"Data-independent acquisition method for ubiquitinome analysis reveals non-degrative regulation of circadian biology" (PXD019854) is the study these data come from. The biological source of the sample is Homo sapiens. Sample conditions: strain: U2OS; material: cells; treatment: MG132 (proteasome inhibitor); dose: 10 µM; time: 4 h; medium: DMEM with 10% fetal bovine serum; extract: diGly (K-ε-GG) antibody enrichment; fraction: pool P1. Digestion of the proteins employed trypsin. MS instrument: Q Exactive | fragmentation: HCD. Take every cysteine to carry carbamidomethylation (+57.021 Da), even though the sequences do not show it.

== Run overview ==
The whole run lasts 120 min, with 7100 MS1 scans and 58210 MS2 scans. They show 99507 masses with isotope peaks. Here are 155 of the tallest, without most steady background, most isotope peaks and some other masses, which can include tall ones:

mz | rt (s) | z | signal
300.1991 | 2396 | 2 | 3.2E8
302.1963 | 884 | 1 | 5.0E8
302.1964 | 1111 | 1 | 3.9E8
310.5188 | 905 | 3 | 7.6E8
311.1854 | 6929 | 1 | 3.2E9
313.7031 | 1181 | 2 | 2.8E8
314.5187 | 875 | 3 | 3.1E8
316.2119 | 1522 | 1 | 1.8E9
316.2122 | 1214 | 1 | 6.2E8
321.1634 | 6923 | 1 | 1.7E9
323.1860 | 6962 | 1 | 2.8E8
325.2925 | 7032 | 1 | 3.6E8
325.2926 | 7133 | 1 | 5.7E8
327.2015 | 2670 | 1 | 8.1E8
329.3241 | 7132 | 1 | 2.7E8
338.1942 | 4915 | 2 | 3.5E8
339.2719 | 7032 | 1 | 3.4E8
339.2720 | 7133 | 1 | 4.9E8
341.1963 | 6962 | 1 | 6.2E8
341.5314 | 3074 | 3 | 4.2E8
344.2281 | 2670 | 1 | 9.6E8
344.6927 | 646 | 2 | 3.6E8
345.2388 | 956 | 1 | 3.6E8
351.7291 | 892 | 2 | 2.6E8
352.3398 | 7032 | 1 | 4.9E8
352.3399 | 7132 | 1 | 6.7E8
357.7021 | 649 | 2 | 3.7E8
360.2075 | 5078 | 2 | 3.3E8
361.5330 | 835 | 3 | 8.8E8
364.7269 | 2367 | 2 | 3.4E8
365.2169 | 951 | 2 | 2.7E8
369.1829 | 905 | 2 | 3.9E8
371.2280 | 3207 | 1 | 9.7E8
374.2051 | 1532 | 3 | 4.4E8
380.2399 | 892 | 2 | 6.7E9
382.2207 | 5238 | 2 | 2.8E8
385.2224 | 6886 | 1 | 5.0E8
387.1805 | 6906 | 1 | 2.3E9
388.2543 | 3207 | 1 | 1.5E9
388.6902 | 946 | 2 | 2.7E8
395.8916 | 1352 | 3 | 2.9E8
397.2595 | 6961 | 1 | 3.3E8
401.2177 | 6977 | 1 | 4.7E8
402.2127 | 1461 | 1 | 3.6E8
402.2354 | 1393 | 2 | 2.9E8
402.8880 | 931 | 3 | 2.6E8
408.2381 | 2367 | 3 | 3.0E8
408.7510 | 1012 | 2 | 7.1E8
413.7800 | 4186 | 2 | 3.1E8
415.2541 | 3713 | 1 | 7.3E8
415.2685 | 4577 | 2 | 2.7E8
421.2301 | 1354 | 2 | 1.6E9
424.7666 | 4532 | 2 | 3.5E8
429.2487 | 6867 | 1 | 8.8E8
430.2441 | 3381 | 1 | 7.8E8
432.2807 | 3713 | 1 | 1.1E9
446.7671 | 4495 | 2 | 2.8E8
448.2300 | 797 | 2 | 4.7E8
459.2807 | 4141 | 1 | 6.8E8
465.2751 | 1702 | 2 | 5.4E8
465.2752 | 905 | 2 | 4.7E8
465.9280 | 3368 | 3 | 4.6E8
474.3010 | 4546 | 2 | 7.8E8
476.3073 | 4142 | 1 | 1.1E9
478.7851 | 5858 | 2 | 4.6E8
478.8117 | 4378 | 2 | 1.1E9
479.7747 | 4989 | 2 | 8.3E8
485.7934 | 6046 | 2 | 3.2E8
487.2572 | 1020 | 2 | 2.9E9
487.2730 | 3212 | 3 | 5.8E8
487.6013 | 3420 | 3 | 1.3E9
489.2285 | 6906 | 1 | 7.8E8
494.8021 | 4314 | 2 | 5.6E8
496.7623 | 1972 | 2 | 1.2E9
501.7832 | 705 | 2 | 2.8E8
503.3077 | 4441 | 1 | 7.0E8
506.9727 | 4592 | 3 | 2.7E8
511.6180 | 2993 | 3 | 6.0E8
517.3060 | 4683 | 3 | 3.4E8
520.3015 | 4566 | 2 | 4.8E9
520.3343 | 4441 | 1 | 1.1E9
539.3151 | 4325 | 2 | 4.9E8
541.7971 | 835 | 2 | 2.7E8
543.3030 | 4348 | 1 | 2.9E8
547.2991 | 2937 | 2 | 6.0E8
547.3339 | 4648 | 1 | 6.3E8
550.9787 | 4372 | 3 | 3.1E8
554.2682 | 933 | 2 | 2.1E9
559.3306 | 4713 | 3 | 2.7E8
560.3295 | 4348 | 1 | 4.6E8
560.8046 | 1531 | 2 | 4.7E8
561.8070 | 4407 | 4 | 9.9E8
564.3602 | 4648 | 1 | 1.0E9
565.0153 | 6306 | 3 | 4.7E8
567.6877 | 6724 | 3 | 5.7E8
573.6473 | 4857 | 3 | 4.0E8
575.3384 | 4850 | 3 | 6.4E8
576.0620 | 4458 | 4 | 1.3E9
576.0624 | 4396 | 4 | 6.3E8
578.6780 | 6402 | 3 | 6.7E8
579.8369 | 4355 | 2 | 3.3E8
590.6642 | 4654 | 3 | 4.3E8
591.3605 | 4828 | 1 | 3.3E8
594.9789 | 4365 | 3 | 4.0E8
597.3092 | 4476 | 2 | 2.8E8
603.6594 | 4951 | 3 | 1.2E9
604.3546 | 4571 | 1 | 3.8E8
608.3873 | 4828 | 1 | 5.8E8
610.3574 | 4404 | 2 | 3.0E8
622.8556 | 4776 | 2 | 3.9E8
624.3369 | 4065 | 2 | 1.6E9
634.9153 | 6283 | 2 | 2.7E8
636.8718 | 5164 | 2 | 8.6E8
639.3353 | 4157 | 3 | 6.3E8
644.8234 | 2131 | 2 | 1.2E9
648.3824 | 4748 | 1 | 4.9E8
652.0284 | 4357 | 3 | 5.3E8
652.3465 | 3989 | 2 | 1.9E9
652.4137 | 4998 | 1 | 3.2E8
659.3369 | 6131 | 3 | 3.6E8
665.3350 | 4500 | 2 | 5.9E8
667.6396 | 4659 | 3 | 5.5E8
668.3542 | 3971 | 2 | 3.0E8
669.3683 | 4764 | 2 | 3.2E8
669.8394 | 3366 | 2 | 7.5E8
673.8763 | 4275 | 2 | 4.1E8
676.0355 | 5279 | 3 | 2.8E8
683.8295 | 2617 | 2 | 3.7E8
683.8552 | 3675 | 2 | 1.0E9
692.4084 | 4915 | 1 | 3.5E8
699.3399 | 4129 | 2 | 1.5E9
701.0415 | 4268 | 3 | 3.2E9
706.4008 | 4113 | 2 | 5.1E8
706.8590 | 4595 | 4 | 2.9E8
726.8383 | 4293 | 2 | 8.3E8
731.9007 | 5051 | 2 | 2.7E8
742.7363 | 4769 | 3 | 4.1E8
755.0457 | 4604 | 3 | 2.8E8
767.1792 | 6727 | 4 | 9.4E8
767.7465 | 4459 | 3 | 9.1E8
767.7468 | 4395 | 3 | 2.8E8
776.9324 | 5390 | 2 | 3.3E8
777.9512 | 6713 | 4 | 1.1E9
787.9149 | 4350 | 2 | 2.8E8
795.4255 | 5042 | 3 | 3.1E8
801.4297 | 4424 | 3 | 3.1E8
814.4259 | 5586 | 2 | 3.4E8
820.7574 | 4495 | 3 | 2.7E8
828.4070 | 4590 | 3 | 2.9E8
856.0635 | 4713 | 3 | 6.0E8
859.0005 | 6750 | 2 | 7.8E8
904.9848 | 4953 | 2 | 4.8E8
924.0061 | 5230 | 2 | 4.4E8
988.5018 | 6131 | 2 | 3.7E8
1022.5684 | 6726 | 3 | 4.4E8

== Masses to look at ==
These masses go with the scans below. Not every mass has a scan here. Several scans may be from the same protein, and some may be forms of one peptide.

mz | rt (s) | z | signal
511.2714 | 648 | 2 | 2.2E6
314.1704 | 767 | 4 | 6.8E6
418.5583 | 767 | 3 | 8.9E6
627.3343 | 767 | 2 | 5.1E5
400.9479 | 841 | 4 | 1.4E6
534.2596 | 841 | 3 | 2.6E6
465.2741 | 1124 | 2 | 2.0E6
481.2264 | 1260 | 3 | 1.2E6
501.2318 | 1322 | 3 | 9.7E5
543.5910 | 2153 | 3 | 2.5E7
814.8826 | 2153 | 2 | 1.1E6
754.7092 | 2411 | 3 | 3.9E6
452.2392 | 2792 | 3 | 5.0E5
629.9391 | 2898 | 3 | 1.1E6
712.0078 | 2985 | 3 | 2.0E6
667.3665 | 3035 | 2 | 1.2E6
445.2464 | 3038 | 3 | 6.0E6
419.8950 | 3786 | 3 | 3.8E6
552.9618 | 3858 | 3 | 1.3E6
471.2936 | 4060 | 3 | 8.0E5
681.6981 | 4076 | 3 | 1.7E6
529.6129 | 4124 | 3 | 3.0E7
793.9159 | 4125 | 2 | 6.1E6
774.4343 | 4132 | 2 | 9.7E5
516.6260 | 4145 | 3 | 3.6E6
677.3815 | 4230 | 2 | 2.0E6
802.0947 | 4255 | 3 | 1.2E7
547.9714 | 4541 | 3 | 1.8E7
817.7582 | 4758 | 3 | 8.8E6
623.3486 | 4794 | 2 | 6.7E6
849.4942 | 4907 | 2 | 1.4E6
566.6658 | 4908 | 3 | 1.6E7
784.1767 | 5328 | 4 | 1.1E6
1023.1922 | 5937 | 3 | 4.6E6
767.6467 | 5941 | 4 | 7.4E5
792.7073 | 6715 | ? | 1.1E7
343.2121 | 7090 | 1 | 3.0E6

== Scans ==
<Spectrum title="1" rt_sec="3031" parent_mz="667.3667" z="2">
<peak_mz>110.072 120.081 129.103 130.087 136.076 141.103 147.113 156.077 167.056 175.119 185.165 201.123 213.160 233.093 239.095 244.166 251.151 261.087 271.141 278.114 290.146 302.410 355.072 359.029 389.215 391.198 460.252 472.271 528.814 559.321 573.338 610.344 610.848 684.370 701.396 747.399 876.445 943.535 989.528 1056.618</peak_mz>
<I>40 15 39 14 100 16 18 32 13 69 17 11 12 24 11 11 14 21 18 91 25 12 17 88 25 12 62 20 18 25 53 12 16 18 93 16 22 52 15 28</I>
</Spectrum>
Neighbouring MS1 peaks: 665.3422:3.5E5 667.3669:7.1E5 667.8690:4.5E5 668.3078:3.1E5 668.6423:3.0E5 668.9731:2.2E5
Leading candidate: YNLK[+114.0429]QIAVDR
ID confidence: very high, 99%
Assignments: 136.076 (immonium Y) | 175.119 (y1) | 261.087 (b2-17) | 278.114 (b2) | 290.146 (y2) | 389.215 (y3) | 391.198 (b3) | 460.252 (y4) | 472.271 (y7(2+)) | 528.814 (y8(2+)) | 573.338 (y5) | 684.370 (y6-17) | 701.396 (y6) | 943.535 (y7) | 1056.618 (y8)

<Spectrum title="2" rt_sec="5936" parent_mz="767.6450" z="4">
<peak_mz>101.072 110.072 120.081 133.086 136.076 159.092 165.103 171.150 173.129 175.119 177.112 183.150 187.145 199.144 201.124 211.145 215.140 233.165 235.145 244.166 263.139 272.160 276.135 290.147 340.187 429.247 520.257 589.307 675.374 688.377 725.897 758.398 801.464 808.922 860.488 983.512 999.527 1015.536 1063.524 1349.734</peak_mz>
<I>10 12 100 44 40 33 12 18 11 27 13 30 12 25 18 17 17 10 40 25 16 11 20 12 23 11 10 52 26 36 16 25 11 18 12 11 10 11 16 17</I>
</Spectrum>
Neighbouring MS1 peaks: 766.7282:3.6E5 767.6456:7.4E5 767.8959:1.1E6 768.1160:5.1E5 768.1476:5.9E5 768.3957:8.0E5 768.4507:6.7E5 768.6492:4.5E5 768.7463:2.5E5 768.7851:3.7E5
Leading candidate: YVWAATAGGVFQSITPIEIDM[+15.9949]IVGK[+114.0429]DR
ID confidence: high, 90%
Assignments: 101.072 (immonium Q) | 120.081 (immonium F) | 136.076 (immonium Y) | 159.092 (immonium W) | 173.129 (int SI-28) | 175.119 (y1) | 183.150 (int PI-28) | 187.145 (int IT-28) | 201.124 (int SI) | 211.145 (int PI) | 215.140 (int IT) | 235.145 (a2) | 263.139 (b2) | 276.135 (int FQ) | 290.147 (y2) | 340.187 (int PIE) | 520.257 (b4) | 589.307 (y4) | 688.377 (y5) | 758.398 (y12(2+)) | 801.464 (y6) | 808.922 (y13(2+)) | 999.527 (y8-64) | 1063.524 (y8)

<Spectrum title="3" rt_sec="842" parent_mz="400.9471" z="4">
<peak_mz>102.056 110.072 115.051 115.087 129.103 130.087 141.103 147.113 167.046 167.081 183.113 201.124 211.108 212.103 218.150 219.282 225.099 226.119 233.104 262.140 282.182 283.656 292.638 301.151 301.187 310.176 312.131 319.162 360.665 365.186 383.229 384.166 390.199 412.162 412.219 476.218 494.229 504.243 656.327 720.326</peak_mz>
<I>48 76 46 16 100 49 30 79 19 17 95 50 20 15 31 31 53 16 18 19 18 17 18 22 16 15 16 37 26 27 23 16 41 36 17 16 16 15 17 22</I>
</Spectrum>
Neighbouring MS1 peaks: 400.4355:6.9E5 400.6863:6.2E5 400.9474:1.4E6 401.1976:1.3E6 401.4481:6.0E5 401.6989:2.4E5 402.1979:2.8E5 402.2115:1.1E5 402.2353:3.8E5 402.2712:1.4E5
Leading candidate: EVVK[+114.0429]SHSPEEM[+15.9949]AK
ID confidence: high, 90%
Assignments: 102.056 (a1) | 110.072 (immonium H) | 129.103 (y1-18) | 130.087 (y1-17) | 147.113 (y1) | 201.124 (a2) | 211.108 (b2-18) | 218.150 (y2) | 301.187 (y3-64) | 310.176 (b3-18) | 312.131 (int SHS) | 360.665 (y6(2+)) | 365.186 (y3) | 476.218 (y4-18) | 494.229 (y4) | 656.327 (y6-64) | 720.326 (y6)

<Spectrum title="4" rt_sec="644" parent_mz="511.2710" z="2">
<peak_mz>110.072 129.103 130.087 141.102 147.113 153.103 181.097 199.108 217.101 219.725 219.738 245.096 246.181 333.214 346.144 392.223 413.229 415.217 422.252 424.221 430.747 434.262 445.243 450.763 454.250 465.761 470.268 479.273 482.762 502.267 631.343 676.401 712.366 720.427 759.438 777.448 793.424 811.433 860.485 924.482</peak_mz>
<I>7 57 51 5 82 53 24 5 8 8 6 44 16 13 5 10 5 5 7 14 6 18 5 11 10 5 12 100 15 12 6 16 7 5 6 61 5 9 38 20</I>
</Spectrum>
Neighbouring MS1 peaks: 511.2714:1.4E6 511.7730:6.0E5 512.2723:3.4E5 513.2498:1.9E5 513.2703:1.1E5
Leading candidate: PM[+15.9949]TK[+114.0429]TSVK
ID confidence: very high, 99%
Assignments: 129.103 (y1-18) | 130.087 (y1-17) | 147.113 (y1) | 181.097 (b2-64) | 217.101 (a2) | 245.096 (b2) | 246.181 (y2) | 333.214 (y3) | 346.144 (b3) | 434.262 (y4) | 445.243 (int TK[+114.0429]T) | 479.273 (parent-64(2+)) | 502.267 (parent-18(2+)) | 676.401 (y5) | 712.366 (b6-64) | 759.438 (y6-18) | 777.448 (y6) | 811.433 (b7-64) | 860.485 (y7-64) | 924.482 (y7)

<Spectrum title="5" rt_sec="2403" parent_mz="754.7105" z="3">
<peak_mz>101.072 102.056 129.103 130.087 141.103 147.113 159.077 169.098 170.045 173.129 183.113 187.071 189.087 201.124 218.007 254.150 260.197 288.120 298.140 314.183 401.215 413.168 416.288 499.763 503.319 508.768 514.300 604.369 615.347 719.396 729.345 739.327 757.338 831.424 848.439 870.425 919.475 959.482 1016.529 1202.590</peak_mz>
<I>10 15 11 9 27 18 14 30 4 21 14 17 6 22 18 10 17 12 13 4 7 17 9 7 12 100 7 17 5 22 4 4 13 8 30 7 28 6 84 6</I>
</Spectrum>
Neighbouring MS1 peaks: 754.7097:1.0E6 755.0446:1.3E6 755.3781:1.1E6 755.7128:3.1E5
Leading candidate: LSAK[+114.0429]TSEQTGEPAEDTSGVIK
ID confidence: very high, 99%
Assignments: 101.072 (immonium Q) | 102.056 (immonium E) | 129.103 (y1-18) | 130.087 (y1-17) | 141.103 (int PA-28) | 147.113 (y1) | 159.077 (int SA) | 169.098 (int PA) | 173.129 (a2) | 183.113 (b2-18) | 187.071 (int GE) | 189.087 (int TS) | 201.124 (b2) | 254.150 (b3-18) | 260.197 (y2) | 288.120 (int TGE) | 298.140 (int EPA) | 314.183 (int AK[+114.0429]) | 401.215 (int SAK[+114.0429]) | 413.168 (int PAED) | 416.288 (y4) | 499.763 (y10-18(2+)) | 503.319 (y5) | 508.768 (y10(2+)) | 514.300 (b4) | 604.369 (y6) | 615.347 (b5) | 719.396 (y7) | 831.424 (b7) | 848.439 (y8) | 919.475 (y9) | 959.482 (b8) | 1016.529 (y10) | 1202.590 (y12)

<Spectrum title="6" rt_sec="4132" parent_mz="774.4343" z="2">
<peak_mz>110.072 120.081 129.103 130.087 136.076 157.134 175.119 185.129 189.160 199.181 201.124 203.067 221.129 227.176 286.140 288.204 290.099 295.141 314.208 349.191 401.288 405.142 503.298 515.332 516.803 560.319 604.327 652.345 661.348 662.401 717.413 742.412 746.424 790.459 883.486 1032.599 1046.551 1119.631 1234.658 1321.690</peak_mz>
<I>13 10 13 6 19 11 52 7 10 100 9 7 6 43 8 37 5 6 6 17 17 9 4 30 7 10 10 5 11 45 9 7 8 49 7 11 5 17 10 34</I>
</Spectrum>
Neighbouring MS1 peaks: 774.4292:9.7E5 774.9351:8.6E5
Leading candidate: LLSDSK[+114.0429]QFNILR
ID confidence: very high, 99%
Assignments: 120.081 (immonium F) | 175.119 (y1) | 199.181 (a2) | 201.124 (int LS) | 203.067 (int SD) | 227.176 (b2) | 288.204 (y2) | 290.099 (int SDS) | 314.208 (b3) | 401.288 (y3) | 515.332 (y4) | 516.803 (y7(2+)) | 560.319 (y8(2+)) | 652.345 (y10-18(2+)) | 661.348 (y10(2+)) | 662.401 (y5) | 790.459 (y6) | 1032.599 (y7) | 1119.631 (y8) | 1234.658 (y9) | 1321.690 (y10)

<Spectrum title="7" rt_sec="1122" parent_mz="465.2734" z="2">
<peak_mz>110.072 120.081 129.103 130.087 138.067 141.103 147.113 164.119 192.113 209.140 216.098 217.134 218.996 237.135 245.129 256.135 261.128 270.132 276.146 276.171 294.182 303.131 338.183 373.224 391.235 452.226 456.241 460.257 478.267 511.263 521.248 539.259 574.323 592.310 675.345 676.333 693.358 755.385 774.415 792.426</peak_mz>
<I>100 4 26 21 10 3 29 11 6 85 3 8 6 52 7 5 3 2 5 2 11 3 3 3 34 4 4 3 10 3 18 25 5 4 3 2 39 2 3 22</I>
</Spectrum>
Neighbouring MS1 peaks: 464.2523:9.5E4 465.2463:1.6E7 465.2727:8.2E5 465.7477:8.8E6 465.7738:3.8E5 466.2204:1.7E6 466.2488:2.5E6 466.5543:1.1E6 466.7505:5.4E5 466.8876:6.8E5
Leading candidate: unidentified
Part of the spectrum fits: HVTNSPFK [z=2] - 147.113 (y1) | 237.135 (b2) | 294.182 (y2) | 338.183 (b3) | 391.235 (y3) | 452.226 (b4) | 478.267 (y4) | 539.259 (b5) | 592.310 (y5) | 693.358 (y6) | 792.426 (y7)

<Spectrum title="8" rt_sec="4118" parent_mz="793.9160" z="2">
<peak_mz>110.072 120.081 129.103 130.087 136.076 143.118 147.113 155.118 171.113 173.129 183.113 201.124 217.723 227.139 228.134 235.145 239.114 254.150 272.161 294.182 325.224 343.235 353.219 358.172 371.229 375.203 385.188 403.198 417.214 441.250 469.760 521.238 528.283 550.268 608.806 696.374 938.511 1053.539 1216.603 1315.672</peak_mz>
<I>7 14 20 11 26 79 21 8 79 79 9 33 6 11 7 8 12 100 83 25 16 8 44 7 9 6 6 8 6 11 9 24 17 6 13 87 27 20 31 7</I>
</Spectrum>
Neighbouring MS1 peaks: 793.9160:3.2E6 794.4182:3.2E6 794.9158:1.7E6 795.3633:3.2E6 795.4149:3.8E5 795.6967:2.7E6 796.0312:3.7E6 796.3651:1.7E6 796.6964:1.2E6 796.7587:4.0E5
Leading candidate: AVTVYDK[+114.0429]PASFFK
ID confidence: very high, 99%
Assignments: 120.081 (immonium F) | 129.103 (y1-18) | 130.087 (y1-17) | 136.076 (immonium Y) | 143.118 (a2) | 147.113 (y1) | 171.113 (b2) | 173.129 (int VT-28) | 183.113 (int VT-18) | 201.124 (int VT) | 254.150 (b3-18) | 272.161 (b3) | 294.182 (y2) | 343.235 (a4) | 353.219 (b4-18) | 358.172 (int DK[+114.0429]) | 371.229 (b4) | 403.198 (int PASF) | 441.250 (y3) | 469.760 (y7(2+)) | 521.238 (int YDK[+114.0429]) | 528.283 (y4) | 550.268 (int PASFF) | 608.806 (y9(2+)) | 696.374 (y6) | 938.511 (y7) | 1053.539 (y8) | 1216.603 (y9) | 1315.672 (y10)

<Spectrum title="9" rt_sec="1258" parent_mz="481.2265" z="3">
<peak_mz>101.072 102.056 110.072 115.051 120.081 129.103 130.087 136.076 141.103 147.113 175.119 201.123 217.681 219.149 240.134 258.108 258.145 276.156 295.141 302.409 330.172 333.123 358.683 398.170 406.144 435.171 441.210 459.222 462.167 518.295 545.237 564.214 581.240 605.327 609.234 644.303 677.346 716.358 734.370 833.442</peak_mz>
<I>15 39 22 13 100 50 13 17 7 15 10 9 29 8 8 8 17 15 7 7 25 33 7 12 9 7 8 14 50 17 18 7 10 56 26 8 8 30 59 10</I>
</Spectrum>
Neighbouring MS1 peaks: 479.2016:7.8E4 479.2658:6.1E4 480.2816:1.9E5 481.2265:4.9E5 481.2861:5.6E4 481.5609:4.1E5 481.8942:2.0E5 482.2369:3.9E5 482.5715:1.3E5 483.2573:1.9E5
Leading candidate: M[+15.9949]GQEFVESK[+114.0429]EK
ID confidence: very high, 99%
Assignments: 101.072 (immonium Q) | 102.056 (immonium E) | 120.081 (immonium F) | 129.103 (y1-18) | 130.087 (y1-17) | 147.113 (y1) | 258.108 (int QE) | 258.145 (y2-18) | 276.156 (y2) | 333.123 (b3) | 358.683 (y5-18(2+)) | 398.170 (b4-64) | 441.210 (int ESK[+114.0429]-18) | 459.222 (int ESK[+114.0429]) | 462.167 (b4) | 518.295 (y3) | 545.237 (b5-64) | 581.240 (a5) | 605.327 (y4) | 609.234 (b5) | 644.303 (b6-64) | 716.358 (y5-18) | 734.370 (y5) | 833.442 (y6)

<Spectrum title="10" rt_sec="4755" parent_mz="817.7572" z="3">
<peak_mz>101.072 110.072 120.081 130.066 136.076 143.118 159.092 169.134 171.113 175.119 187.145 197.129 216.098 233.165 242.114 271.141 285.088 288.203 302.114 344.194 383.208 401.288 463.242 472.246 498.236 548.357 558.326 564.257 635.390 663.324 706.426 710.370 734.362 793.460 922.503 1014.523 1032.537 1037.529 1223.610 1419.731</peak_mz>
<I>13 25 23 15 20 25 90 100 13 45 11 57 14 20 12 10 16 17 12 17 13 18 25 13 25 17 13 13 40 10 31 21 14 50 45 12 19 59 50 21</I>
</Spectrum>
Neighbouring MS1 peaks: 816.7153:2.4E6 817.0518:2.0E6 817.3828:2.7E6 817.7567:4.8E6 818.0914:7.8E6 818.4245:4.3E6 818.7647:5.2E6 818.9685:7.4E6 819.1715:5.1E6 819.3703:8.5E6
Leading candidate: TK[+114.0429]TISQTSAPVWDESASFLIR
ID confidence: very high, 99%
Assignments: 101.072 (immonium Q) | 120.081 (immonium F) | 159.092 (immonium W) | 169.134 (int PV-28) | 175.119 (y1) | 197.129 (int PV) | 216.098 (int SQ) | 288.203 (y2) | 302.114 (int WD) | 344.194 (b2) | 383.208 (int PVW) | 401.288 (y3) | 472.246 (b8-18(2+)) | 498.236 (int PVWD) | 548.357 (y4) | 558.326 (b4) | 635.390 (y5) | 706.426 (y6) | 710.370 (y12(2+)) | 793.460 (y7) | 922.503 (y8) | 1014.523 (b9-18) | 1032.537 (b9) | 1037.529 (y9) | 1223.610 (y10) | 1419.731 (y12)

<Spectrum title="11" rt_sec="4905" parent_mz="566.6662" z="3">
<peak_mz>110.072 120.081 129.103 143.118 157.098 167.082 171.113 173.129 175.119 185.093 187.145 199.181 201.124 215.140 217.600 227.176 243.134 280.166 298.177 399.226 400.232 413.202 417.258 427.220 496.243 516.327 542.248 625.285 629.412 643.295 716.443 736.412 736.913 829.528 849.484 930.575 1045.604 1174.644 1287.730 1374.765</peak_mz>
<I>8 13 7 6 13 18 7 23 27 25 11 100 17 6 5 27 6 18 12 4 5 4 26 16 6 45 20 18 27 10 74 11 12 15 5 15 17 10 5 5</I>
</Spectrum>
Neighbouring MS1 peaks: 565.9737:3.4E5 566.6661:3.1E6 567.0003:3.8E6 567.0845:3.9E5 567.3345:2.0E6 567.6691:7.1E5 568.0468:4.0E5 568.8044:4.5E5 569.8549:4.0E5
Leading candidate: ILPSLEDTLSLVK[+114.0429]R
ID confidence: very high, 99%
Assignments: 157.098 (int PS-28) | 167.082 (int PS-18) | 173.129 (int SL-28) | 175.119 (y1) | 185.093 (int PS) | 187.145 (int TL-28) | 199.181 (a2) | 201.124 (int SL) | 215.140 (int TL) | 227.176 (b2) | 243.134 (int LE) | 280.166 (int LPS-18) | 298.177 (int LPS) | 400.232 (y2-17) | 417.258 (y2) | 427.220 (int PSLE) | 516.327 (y3) | 542.248 (int PSLED) | 629.412 (y4) | 643.295 (int PSLEDT) | 716.443 (y5) | 736.412 (y12(2+)) | 736.913 (y12(2+) 13C) | 829.528 (y6) | 930.575 (y7) | 1045.604 (y8) | 1174.644 (y9) | 1287.730 (y10) | 1374.765 (y11)

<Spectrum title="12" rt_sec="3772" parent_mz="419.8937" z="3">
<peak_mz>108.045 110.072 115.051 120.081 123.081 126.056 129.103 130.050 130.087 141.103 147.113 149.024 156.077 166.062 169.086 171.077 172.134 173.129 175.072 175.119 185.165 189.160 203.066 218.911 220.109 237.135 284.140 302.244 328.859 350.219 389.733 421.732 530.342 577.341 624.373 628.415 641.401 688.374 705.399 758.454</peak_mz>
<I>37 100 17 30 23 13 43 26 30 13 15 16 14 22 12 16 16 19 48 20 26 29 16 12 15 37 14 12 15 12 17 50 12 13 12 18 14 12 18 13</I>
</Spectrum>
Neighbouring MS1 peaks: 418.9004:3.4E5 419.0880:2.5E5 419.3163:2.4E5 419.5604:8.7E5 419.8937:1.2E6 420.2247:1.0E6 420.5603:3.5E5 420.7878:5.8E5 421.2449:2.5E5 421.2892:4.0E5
Leading candidate: ESPWEVLK[+114.0429]R
ID confidence: very low, 15%
Not ruled out: EWPSNLDLRK (very low, 10%)
Another sequence also explains some of the peaks.
Assignments for the first candidate: 175.119 (y1) | 530.342 (y3) | 758.454 (y5)

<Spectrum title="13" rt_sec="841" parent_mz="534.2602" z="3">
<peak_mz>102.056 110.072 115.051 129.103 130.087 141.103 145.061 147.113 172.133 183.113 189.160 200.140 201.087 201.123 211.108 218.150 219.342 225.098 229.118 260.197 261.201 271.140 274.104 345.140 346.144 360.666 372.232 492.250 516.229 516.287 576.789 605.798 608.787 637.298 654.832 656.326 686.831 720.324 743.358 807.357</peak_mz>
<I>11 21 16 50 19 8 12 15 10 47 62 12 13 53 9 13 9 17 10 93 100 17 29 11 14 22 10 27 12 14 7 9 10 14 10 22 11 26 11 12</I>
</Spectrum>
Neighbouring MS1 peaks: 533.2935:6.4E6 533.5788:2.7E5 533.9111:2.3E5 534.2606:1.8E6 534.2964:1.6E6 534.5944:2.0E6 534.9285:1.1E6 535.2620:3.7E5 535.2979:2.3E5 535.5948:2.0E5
The same neutral mass as scan 3, in a different charge state and at about the same time. The peaks in common include scan 3's y1, y2, y6 and y6(2+).
Leading candidate: EVVK[+114.0429]SHSPEEM[+15.9949]AK
ID confidence: very high, 99%
Assignments: 102.056 (a1) | 110.072 (immonium H) | 129.103 (y1-18) | 130.087 (y1-17) | 147.113 (y1) | 200.140 (y2-18) | 201.123 (a2) | 211.108 (b2-18) | 218.150 (y2) | 229.118 (b2) | 360.666 (y6(2+)) | 516.229 (y9(2+)) | 637.298 (y10(2+)) | 654.832 (y11-64(2+)) | 656.326 (y6-64) | 686.831 (y11(2+)) | 720.324 (y6) | 743.358 (y7-64) | 807.357 (y7)

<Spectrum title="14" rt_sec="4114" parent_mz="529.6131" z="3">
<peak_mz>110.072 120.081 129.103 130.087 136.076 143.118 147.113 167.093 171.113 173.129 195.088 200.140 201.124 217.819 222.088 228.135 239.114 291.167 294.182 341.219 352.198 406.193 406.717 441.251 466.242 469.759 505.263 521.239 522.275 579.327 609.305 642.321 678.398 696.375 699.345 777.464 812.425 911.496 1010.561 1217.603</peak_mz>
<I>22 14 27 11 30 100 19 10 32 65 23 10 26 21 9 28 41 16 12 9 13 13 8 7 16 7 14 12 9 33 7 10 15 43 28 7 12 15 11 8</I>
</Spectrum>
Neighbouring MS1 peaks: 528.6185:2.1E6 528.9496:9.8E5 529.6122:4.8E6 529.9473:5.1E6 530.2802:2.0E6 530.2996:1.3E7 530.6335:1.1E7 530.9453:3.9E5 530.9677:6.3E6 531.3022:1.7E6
Same neutral mass as scan 8, at another charge and at about the same time. The peaks in common include that scan's b2, y1, y2, y3, y6 and y7(2+).
Leading candidate: AVTVYDK[+114.0429]PASFFK
ID confidence: very high, 99%
Assignments: 120.081 (immonium F) | 129.103 (y1-18) | 130.087 (y1-17) | 136.076 (immonium Y) | 143.118 (a2) | 147.113 (y1) | 171.113 (b2) | 294.182 (y2) | 441.251 (y3) | 469.759 (y7(2+)) | 521.239 (int YDK[+114.0429]) | 696.375 (y6)

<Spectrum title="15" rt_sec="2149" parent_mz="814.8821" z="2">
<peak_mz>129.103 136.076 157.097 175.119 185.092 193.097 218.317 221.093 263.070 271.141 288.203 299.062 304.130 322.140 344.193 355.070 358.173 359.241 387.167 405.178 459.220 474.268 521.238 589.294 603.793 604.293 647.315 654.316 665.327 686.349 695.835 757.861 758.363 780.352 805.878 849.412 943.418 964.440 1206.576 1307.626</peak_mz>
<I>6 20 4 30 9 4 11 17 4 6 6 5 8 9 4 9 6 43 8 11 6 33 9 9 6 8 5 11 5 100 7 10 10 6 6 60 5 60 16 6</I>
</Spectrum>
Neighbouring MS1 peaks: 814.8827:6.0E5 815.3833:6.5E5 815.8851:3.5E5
Leading candidate: YGTTK[+114.0429]DYPDDAIR
ID confidence: very high, 99%
Assignments: 136.076 (immonium Y) | 175.119 (y1) | 193.097 (a2) | 221.093 (b2) | 288.203 (y2) | 304.130 (b3-18) | 322.140 (b3) | 344.193 (int TK[+114.0429]) | 358.173 (int K[+114.0429]D) | 359.241 (y3) | 405.178 (b4-18) | 459.220 (int TK[+114.0429]D) | 474.268 (y4) | 521.238 (int K[+114.0429]DY) | 589.294 (y5) | 603.793 (y9(2+)) | 604.293 (y9(2+) 13C) | 647.315 (b5-18) | 654.316 (y10(2+)) | 665.327 (b5) | 686.349 (y6) | 695.835 (y11-18(2+)) | 780.352 (b6) | 805.878 (parent-18(2+)) | 849.412 (y7) | 943.418 (b7) | 964.440 (y8) | 1206.576 (y9) | 1307.626 (y10)

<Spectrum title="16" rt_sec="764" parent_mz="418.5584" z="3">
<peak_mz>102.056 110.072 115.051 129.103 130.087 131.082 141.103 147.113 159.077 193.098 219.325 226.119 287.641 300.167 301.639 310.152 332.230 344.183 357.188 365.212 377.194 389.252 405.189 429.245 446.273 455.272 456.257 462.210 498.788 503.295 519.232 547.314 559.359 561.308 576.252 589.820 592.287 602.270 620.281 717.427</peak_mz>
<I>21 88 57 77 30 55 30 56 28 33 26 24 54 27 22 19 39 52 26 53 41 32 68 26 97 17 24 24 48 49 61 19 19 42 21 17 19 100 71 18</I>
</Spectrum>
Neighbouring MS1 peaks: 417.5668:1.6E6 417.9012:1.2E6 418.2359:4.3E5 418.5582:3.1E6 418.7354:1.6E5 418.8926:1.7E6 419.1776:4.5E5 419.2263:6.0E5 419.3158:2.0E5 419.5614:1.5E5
Leading candidate: EGVHGGTLNK[+114.0429]K
ID confidence: high, 90%
Assignments: 102.056 (a1) | 110.072 (immonium H) | 129.103 (y1-18) | 130.087 (y1-17) | 147.113 (y1) | 159.077 (a2) | 389.252 (y2) | 405.189 (b4-18) | 462.210 (b5-18) | 503.295 (y3) | 519.232 (b6-18) | 620.281 (b7-18) | 717.427 (y5)

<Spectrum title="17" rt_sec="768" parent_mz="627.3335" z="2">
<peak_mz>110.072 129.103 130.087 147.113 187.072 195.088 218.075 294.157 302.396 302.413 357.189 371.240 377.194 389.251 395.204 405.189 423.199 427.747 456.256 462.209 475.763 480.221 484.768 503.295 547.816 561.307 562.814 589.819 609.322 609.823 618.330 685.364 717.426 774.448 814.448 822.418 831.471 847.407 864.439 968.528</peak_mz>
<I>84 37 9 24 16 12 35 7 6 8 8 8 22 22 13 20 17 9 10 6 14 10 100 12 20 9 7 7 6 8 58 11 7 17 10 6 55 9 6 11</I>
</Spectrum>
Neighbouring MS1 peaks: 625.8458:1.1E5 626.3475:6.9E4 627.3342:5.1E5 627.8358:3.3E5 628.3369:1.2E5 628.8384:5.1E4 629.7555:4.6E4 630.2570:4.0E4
The same neutral mass as scan 16, in a different charge state and at about the same time. Shared peaks include that scan's y1, y2, y3 and y5.
Leading candidate: EGVHGGTLNK[+114.0429]K
ID confidence: very high, 99%
Assignments: 110.072 (immonium H) | 129.103 (y1-18) | 130.087 (y1-17) | 147.113 (y1) | 187.072 (b2) | 195.088 (int HG) | 294.157 (int GVH) | 357.189 (int NK[+114.0429]) | 371.240 (y2-18) | 389.251 (y2) | 395.204 (a4) | 405.189 (b4-18) | 423.199 (b4) | 462.209 (b5-18) | 475.763 (y8-18(2+)) | 480.221 (b5) | 484.768 (y8(2+)) | 503.295 (y3) | 562.814 (y10(2+)) | 618.330 (parent-18(2+)) | 717.426 (y5) | 774.448 (y6) | 814.448 (y7-17) | 831.471 (y7) | 847.407 (b9-18) | 968.528 (y8)

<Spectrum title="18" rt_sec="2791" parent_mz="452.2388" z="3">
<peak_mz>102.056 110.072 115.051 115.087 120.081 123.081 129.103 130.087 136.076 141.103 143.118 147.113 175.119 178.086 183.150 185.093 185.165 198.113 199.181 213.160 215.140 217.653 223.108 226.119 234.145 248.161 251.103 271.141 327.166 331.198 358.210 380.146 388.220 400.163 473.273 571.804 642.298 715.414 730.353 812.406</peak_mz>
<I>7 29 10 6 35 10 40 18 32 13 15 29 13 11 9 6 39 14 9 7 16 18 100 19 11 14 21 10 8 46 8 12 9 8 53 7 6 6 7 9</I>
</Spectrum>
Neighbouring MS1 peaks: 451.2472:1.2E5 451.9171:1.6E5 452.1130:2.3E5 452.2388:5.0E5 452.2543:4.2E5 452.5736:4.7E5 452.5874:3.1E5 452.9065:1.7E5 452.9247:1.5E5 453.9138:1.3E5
Leading candidate: SYELFK[+114.0429]PQTK
ID confidence: very high, 99%
Assignments: 102.056 (immonium E) | 120.081 (immonium F) | 129.103 (y1-18) | 130.087 (y1-17) | 136.076 (immonium Y) | 147.113 (y1) | 223.108 (a2) | 226.119 (int PQ) | 248.161 (y2) | 251.103 (b2) | 327.166 (int PQT) | 358.210 (y5(2+)) | 380.146 (b3) | 473.273 (y4) | 715.414 (y5)

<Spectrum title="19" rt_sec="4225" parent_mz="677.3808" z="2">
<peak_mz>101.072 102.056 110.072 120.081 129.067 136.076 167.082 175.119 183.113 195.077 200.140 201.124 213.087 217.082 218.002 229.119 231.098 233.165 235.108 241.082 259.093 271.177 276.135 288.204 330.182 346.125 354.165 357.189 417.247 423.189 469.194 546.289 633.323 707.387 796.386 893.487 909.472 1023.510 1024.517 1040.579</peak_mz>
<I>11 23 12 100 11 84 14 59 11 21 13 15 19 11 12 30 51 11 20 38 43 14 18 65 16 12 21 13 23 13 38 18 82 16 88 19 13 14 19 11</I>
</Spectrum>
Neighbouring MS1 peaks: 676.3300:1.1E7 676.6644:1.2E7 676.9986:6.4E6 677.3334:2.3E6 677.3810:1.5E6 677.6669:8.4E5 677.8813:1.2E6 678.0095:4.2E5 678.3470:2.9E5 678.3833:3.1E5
Leading candidate: K[+114.0429]AYELALYLR
ID confidence: high, 90%
Assignments: 102.056 (immonium E) | 136.076 (immonium Y) | 175.119 (y1) | 271.177 (y2-17) | 288.204 (y2) | 1040.579 (y8)

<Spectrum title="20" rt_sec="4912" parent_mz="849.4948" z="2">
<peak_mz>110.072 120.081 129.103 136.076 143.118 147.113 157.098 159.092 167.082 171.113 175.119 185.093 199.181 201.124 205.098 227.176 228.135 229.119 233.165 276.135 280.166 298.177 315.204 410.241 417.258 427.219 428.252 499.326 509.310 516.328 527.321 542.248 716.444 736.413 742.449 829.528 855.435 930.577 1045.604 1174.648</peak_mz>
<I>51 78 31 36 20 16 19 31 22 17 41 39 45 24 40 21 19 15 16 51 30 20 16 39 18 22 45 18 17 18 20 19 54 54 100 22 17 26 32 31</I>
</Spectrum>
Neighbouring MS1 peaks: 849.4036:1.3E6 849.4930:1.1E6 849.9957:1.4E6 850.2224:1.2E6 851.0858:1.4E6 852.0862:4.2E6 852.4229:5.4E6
The same neutral mass as scan 11, at another charge and at about the same time. The peaks in common include that scan's y2, y3, y5, y6, y7, y8, y9 and y12(2+).
Leading candidate: ILPSLEDTLSLVK[+114.0429]R
ID confidence: very high, 99%
Assignments: 175.119 (y1) | 199.181 (a2) | 227.176 (b2) | 280.166 (int LPS-18) | 298.177 (int LPS) | 417.258 (y2) | 427.219 (int PSLE) | 516.328 (y3) | 542.248 (int PSLED) | 716.444 (y5) | 736.413 (y12(2+)) | 829.528 (y6) | 930.577 (y7) | 1045.604 (y8) | 1174.648 (y9)

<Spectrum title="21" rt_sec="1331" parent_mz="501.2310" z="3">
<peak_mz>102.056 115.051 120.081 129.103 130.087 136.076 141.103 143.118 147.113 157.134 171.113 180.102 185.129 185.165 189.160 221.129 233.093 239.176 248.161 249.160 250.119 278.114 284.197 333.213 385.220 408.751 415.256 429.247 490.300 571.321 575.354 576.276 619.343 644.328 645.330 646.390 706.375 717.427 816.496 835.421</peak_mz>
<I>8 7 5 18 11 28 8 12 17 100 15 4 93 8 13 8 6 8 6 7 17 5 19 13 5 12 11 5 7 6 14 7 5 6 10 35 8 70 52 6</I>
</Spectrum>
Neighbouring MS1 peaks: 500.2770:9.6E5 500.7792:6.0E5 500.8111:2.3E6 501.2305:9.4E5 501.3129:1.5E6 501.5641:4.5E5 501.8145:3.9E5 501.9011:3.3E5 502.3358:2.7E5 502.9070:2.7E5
Leading candidate: NYELM[+15.9949]ESEK[+114.0429]TK
ID confidence: high, 90%
Assignments: 102.056 (immonium E) | 129.103 (y1-18) | 130.087 (y1-17) | 136.076 (immonium Y) | 147.113 (y1) | 248.161 (y2) | 250.119 (a2) | 278.114 (b2) | 490.300 (y3) | 619.343 (y4) | 706.375 (y5) | 835.421 (y6)

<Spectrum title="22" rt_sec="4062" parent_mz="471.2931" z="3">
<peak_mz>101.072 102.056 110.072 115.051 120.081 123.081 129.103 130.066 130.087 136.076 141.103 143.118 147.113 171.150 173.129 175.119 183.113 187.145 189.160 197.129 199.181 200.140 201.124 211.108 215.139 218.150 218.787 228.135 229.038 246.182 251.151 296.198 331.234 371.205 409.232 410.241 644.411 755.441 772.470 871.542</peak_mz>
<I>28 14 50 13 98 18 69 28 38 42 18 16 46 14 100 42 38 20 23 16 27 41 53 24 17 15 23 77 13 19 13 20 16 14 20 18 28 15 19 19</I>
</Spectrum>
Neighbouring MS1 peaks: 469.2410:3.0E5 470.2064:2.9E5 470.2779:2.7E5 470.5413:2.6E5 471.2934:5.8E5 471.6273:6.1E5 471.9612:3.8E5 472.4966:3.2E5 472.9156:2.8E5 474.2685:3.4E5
Leading candidate: LNITVVQAK[+114.0429]LAK
ID confidence: very high, 99%
Assignments: 101.072 (immonium Q) | 129.103 (y1-18) | 130.087 (y1-17) | 147.113 (y1) | 200.140 (a2) | 201.124 (y2-17) | 211.108 (b2-17) | 218.150 (y2) | 228.135 (b2) | 331.234 (y3) | 644.411 (y5) | 755.441 (y6-17) | 772.470 (y6) | 871.542 (y7)

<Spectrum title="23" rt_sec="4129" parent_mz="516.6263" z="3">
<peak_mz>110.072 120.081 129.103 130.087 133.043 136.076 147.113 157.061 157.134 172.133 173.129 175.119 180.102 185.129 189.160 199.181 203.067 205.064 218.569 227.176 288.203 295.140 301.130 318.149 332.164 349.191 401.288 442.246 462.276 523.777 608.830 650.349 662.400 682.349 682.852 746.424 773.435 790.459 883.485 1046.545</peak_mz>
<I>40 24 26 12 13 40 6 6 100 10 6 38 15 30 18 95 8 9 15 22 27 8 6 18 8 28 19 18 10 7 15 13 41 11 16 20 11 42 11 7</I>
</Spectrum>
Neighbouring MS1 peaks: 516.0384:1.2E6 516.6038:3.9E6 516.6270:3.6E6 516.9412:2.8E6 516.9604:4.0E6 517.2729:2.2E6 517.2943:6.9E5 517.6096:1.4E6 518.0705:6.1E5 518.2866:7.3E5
The same neutral mass as scan 6, in a different charge state and at about the same time. Recurring here: that scan's b2, y1, y2, y3, y5 and y6.
Leading candidate: LLSDSK[+114.0429]QFNILR
ID confidence: very high, 99%
Assignments: 120.081 (immonium F) | 175.119 (y1) | 199.181 (a2) | 227.176 (b2) | 288.203 (y2) | 401.288 (y3) | 608.830 (y9-18(2+)) | 662.400 (y5) | 773.435 (y6-17) | 790.459 (y6)

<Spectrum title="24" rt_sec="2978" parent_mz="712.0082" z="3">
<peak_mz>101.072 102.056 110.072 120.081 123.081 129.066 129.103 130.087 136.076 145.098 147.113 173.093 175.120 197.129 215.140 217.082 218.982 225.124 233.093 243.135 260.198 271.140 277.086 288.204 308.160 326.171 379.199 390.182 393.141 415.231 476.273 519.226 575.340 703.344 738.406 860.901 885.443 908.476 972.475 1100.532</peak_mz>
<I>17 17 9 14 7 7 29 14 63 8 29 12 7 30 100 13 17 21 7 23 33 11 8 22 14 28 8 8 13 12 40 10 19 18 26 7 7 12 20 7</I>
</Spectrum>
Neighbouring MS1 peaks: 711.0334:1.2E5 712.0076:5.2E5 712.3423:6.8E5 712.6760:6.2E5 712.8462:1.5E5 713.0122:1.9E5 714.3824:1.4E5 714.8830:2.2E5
Leading candidate: ELTAK[+114.0429]M[+15.9949]ETQSM[+15.9949]YVSELK
ID confidence: very high, 99%
Assignments: 101.072 (immonium Q) | 102.056 (a1) | 129.103 (y1-18) | 130.087 (y1-17) | 136.076 (immonium Y) | 145.098 (int TA-28) | 147.113 (y1) | 173.093 (int TA) | 215.140 (a2) | 217.082 (int SE) | 225.124 (b2-18) | 243.135 (b2) | 260.198 (y2) | 277.086 (int M[+15.9949]E) | 326.171 (b3-18) | 390.182 (int K[+114.0429]M[+15.9949]) | 415.231 (int TAK[+114.0429]) | 476.273 (y4) | 519.226 (int K[+114.0429]M[+15.9949]E) | 575.340 (y5) | 738.406 (y6) | 885.443 (y7) | 908.476 (y8-64) | 972.475 (y8) | 1100.532 (y9)

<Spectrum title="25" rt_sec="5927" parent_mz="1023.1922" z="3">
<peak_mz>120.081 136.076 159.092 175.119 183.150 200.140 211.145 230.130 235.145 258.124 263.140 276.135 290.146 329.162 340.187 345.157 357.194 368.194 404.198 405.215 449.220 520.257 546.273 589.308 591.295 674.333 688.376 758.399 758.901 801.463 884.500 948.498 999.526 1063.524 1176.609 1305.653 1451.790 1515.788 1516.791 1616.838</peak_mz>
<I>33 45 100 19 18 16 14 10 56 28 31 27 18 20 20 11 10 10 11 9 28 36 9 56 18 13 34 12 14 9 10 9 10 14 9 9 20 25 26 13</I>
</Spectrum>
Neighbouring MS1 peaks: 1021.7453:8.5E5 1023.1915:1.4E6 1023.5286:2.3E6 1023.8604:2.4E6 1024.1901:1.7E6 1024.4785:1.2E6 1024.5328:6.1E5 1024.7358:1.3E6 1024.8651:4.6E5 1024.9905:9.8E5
Same neutral mass as scan 2, in a different charge state and at about the same time. Recurring here: scan 2's b4, y1, y2, y4, y5, y6, y8 and y12(2+).
Leading candidate: YVWAATAGGVFQSITPIEIDM[+15.9949]IVGK[+114.0429]DR
ID confidence: very high, 99%
Assignments: 120.081 (immonium F) | 136.076 (immonium Y) | 159.092 (immonium W) | 175.119 (y1) | 183.150 (int PI-28) | 211.145 (int PI) | 230.130 (int WA-28) | 235.145 (a2) | 258.124 (int WA) | 263.140 (b2) | 276.135 (int FQ) | 290.146 (y2) | 329.162 (int WAA) | 340.187 (int PIE) | 357.194 (int VWA) | 449.220 (b3) | 520.257 (b4) | 589.308 (y4) | 591.295 (b5) | 674.333 (b6-18) | 688.376 (y5) | 758.399 (y12(2+)) | 758.901 (y12(2+) 13C) | 801.463 (y6) | 884.500 (y7-64) | 948.498 (y7) | 999.526 (y8-64) | 1063.524 (y8) | 1176.609 (y9) | 1305.653 (y10) | 1451.790 (y12-64) | 1515.788 (y12) | 1516.791 (y12 13C) | 1616.838 (y13)

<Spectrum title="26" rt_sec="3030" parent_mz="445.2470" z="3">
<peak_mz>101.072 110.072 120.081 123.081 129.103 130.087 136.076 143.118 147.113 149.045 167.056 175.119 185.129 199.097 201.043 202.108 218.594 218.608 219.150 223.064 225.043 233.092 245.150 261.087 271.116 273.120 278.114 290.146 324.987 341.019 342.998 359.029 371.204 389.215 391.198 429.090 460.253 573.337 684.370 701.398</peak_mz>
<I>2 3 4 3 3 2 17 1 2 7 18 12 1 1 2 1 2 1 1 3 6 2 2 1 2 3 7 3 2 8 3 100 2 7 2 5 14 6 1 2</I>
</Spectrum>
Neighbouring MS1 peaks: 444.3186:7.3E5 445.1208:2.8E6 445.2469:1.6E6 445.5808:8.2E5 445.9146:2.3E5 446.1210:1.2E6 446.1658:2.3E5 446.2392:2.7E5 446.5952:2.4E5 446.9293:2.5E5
The same neutral mass as scan 1, at another charge and at about the same time. The peaks in common include scan 1's b2, b3, y1, y2, y3, y4, y5 and y6.
Leading candidate: YNLK[+114.0429]QIAVDR
ID confidence: very high, 99%
Assignments: 101.072 (immonium Q) | 136.076 (immonium Y) | 175.119 (y1) | 261.087 (b2-17) | 273.120 (y2-17) | 278.114 (b2) | 290.146 (y2) | 371.204 (y3-18) | 389.215 (y3) | 391.198 (b3) | 460.253 (y4) | 573.337 (y5) | 684.370 (y6-17) | 701.398 (y6)

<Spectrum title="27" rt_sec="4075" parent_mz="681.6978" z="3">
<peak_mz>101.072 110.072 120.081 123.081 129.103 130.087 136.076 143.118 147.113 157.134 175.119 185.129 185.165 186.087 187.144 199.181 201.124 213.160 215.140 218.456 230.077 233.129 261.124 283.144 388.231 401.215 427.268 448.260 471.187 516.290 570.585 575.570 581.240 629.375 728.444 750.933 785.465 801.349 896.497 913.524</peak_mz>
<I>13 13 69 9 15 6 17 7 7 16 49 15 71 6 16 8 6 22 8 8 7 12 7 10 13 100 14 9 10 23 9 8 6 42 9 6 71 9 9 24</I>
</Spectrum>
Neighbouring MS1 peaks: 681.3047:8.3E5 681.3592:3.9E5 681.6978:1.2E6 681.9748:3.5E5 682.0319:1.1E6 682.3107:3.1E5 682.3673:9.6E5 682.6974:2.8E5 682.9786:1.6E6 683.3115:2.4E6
Leading candidate: IAK[+114.0429]GGVNDNFQGVLQNVR
ID confidence: very high, 99%
Assignments: 101.072 (immonium Q) | 120.081 (immonium F) | 157.134 (a2) | 175.119 (y1) | 185.129 (b2) | 185.165 (int VL-28) | 186.087 (int QG) | 213.160 (int VL) | 230.077 (int ND) | 388.231 (y3) | 427.268 (b3) | 516.290 (y4) | 629.375 (y5) | 728.444 (y6) | 785.465 (y7) | 896.497 (y8-17) | 913.524 (y8)

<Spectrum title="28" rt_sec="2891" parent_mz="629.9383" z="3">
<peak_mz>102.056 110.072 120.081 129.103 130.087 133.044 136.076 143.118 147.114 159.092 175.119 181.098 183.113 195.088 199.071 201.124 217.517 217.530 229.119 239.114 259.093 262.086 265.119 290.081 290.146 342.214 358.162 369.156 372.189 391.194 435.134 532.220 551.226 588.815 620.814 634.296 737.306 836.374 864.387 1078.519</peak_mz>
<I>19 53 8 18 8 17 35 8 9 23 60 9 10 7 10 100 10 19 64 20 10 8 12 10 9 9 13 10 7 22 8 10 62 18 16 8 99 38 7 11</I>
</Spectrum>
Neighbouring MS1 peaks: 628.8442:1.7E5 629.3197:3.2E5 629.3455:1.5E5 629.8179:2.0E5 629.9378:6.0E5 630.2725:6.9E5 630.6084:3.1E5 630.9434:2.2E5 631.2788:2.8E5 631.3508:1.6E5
Leading candidate: VEEYCEK[+114.0429]VWCTDR
ID confidence: very high, 99%
Assignments: 102.056 (immonium E) | 133.044 (immonium C(cam)) | 136.076 (immonium Y) | 159.092 (immonium W) | 175.119 (y1) | 201.124 (a2) | 229.119 (b2) | 259.093 (int EE) | 262.086 (int CT) | 290.081 (int CE) | 290.146 (y2) | 342.214 (int K[+114.0429]V) | 358.162 (b3) | 369.156 (y5(2+)) | 372.189 (int EK[+114.0429]) | 391.194 (y3) | 532.220 (int CEK[+114.0429]) | 551.226 (y4) | 737.306 (y5) | 836.374 (y6) | 1078.519 (y7)

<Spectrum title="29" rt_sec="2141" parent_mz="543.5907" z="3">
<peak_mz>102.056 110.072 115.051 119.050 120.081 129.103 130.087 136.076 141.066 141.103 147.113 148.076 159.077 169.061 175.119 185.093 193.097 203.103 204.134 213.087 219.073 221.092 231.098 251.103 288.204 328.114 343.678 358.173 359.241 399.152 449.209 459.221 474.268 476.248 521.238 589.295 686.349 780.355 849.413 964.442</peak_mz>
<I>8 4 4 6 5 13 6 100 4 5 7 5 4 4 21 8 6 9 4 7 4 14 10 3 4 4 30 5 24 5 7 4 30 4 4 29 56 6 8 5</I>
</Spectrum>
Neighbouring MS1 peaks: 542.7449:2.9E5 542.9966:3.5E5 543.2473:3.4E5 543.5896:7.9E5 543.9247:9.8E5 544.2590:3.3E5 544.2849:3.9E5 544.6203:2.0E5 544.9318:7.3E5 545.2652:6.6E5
Same neutral mass as scan 15, in a different charge state and at about the same time. The peaks in common include that scan's y1, y2, y3, y4, y5, y6, y7 and y8.
Leading candidate: YGTTK[+114.0429]DYPDDAIR
ID confidence: very high, 99%
Assignments: 136.076 (immonium Y) | 141.066 (int GT-18) | 159.077 (int GT) | 175.119 (y1) | 185.093 (int PD-28) | 193.097 (a2) | 203.103 (int TT) | 213.087 (int PD) | 221.092 (b2) | 288.204 (y2) | 328.114 (int PDD) | 343.678 (y6(2+)) | 358.173 (int K[+114.0429]D) | 359.241 (y3) | 399.152 (int PDDA) | 459.221 (int TK[+114.0429]D) | 474.268 (y4) | 521.238 (int K[+114.0429]DY) | 589.295 (y5) | 686.349 (y6) | 780.355 (b6) | 849.413 (y7) | 964.442 (y8)

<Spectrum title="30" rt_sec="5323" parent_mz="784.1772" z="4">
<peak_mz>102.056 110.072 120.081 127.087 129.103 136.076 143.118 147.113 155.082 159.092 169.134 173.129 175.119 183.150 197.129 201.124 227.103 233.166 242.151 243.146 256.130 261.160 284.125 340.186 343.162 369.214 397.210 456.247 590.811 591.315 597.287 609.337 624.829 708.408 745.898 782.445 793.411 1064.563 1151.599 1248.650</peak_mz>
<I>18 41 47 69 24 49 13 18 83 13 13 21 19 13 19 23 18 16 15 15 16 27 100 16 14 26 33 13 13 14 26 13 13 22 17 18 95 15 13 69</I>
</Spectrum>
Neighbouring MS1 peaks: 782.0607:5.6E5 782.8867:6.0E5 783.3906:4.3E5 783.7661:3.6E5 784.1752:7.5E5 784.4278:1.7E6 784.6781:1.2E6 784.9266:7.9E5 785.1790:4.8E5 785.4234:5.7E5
Leading candidate: GPELSLASIHVPLESIK[+114.0429]PSSALPVTAYDK
ID confidence: high, 90%
Assignments: 102.056 (immonium E) | 110.072 (immonium H) | 127.087 (a2) | 129.103 (y1-18) | 136.076 (immonium Y) | 147.113 (y1) | 155.082 (b2) | 169.134 (int VP-28) | 173.129 (int LS-28) | 197.129 (int VP) | 201.124 (int LS) | 227.103 (int PE) | 256.130 (a3) | 284.125 (b3) | 340.186 (int PEL) | 343.162 (int PSSA) | 369.214 (a4) | 397.210 (b4) | 456.247 (int PSSAL) | 597.287 (y5) | 624.829 (y12(2+)) | 745.898 (y13(2+)) | 782.445 (int PLESIK[+114.0429]) | 793.411 (y7) | 1064.563 (y10) | 1151.599 (y11) | 1248.650 (y12)

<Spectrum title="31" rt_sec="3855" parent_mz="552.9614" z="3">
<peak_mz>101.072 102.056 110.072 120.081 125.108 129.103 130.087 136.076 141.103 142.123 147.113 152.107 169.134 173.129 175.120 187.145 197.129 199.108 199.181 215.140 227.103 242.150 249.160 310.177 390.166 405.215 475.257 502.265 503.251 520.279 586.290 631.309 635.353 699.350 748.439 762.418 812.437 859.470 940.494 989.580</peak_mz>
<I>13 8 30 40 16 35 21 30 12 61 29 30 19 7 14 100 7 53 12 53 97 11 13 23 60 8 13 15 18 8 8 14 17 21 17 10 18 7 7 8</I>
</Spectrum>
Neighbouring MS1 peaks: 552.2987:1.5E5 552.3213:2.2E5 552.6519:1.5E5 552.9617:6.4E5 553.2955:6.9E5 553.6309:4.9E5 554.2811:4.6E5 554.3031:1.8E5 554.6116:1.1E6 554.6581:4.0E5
Leading candidate: LTPEYLQLM[+15.9949]K[+114.0429]YK
ID confidence: very high, 99%
Assignments: 101.072 (immonium Q) | 102.056 (immonium E) | 129.103 (y1-18) | 130.087 (y1-17) | 136.076 (immonium Y) | 147.113 (y1) | 187.145 (a2) | 197.129 (b2-18) | 215.140 (b2) | 310.177 (y2) | 390.166 (int PEY) | 405.215 (int YLQ) | 503.251 (int PEYL) | 586.290 (b5-18) | 631.309 (int PEYLQ) | 635.353 (y4-64) | 699.350 (y4) | 748.439 (y5-64) | 812.437 (y5) | 940.494 (y6) | 989.580 (y7-64)

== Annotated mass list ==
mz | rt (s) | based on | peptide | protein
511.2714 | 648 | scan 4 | PM[+15.9949]TK[+114.0429]TSVK | WASHC4
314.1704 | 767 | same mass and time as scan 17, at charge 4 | EGVHGGTLNK[+114.0429]K | PFN2
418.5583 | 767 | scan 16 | EGVHGGTLNK[+114.0429]K | PFN2
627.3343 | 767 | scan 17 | EGVHGGTLNK[+114.0429]K | PFN2
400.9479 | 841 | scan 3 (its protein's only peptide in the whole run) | EVVK[+114.0429]SHSPEEM[+15.9949]AK | ABHD13 (rests on one peptide)
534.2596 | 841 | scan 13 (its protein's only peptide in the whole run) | EVVK[+114.0429]SHSPEEM[+15.9949]AK | ABHD13 (rests on one peptide)
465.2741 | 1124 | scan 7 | no label | -
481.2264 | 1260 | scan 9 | M[+15.9949]GQEFVESK[+114.0429]EK | WASF2
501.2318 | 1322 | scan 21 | NYELM[+15.9949]ESEK[+114.0429]TK | ERLIN2
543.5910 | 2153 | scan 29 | YGTTK[+114.0429]DYPDDAIR | SEMA3E
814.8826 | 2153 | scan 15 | YGTTK[+114.0429]DYPDDAIR | SEMA3E
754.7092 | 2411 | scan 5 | LSAK[+114.0429]TSEQTGEPAEDTSGVIK | DUS2
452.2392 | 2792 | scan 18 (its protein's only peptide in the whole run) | SYELFK[+114.0429]PQTK | BBS12 (rests on one peptide)
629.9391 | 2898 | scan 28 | VEEYCEK[+114.0429]VWCTDR | SEMA3E
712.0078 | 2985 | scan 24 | ELTAK[+114.0429]M[+15.9949]ETQSM[+15.9949]YVSELK | TRAF6
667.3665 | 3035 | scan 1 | YNLK[+114.0429]QIAVDR | SEMA3E
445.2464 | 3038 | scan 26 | YNLK[+114.0429]QIAVDR | SEMA3E
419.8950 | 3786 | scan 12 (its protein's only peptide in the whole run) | ESPWEVLK[+114.0429]R (only a guess) | HRH1, if the peptide is right (rests on one peptide)
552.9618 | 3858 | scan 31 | LTPEYLQLM[+15.9949]K[+114.0429]YK | ERLIN2
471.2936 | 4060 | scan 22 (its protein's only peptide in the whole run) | LNITVVQAK[+114.0429]LAK | TOLLIP (rests on one peptide)
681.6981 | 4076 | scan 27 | IAK[+114.0429]GGVNDNFQGVLQNVR | THBS1
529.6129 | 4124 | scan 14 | AVTVYDK[+114.0429]PASFFK | ALG1 (or a close relative)
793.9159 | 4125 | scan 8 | AVTVYDK[+114.0429]PASFFK | ALG1 (or a close relative)
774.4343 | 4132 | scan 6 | LLSDSK[+114.0429]QFNILR | PIGN
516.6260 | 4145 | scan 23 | LLSDSK[+114.0429]QFNILR | PIGN
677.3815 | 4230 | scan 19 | K[+114.0429]AYELALYLR | PFN2
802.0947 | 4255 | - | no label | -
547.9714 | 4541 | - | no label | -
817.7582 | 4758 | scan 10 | TK[+114.0429]TISQTSAPVWDESASFLIR | ESYT1
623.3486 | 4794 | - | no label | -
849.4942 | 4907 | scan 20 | ILPSLEDTLSLVK[+114.0429]R | DUS2
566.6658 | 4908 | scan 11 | ILPSLEDTLSLVK[+114.0429]R | DUS2
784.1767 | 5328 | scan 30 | GPELSLASIHVPLESIK[+114.0429]PSSALPVTAYDK | GGA3
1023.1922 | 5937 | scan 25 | YVWAATAGGVFQSITPIEIDM[+15.9949]IVGK[+114.0429]DR | PFN2 (or a close relative)
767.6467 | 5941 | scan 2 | YVWAATAGGVFQSITPIEIDM[+15.9949]IVGK[+114.0429]DR | PFN2 (or a close relative)
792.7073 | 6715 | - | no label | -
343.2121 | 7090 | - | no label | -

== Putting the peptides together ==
- Scans 1, 15, 26, 28 and 29: 3 peptides of Semaphorin-3E (SEMA3E, O15041). These scans cover residues 391-403, 431-440 and 725-737 of its 775 residues.
- Scans 2, 16, 17, 19 and 25: 3 peptides of Isoform IIb of Profilin-2 (PFN2, P35080-2). These scans cover residues 30-56 and 117-136 of its 140 residues. 1 of the peptides could also come from a close relative.
- Scans 5, 11 and 20: 2 peptides of tRNA-dihydrouridine(20) synthase [NAD(P)+]-like (DUS2, Q9NX74). These scans cover residues 158-171 and 334-354 of its 493 residues.
- Scans 21 and 31: 2 peptides of Erlin-2 (ERLIN2, O94905). These scans cover residues 182-192 and 276-287 of its 339 residues.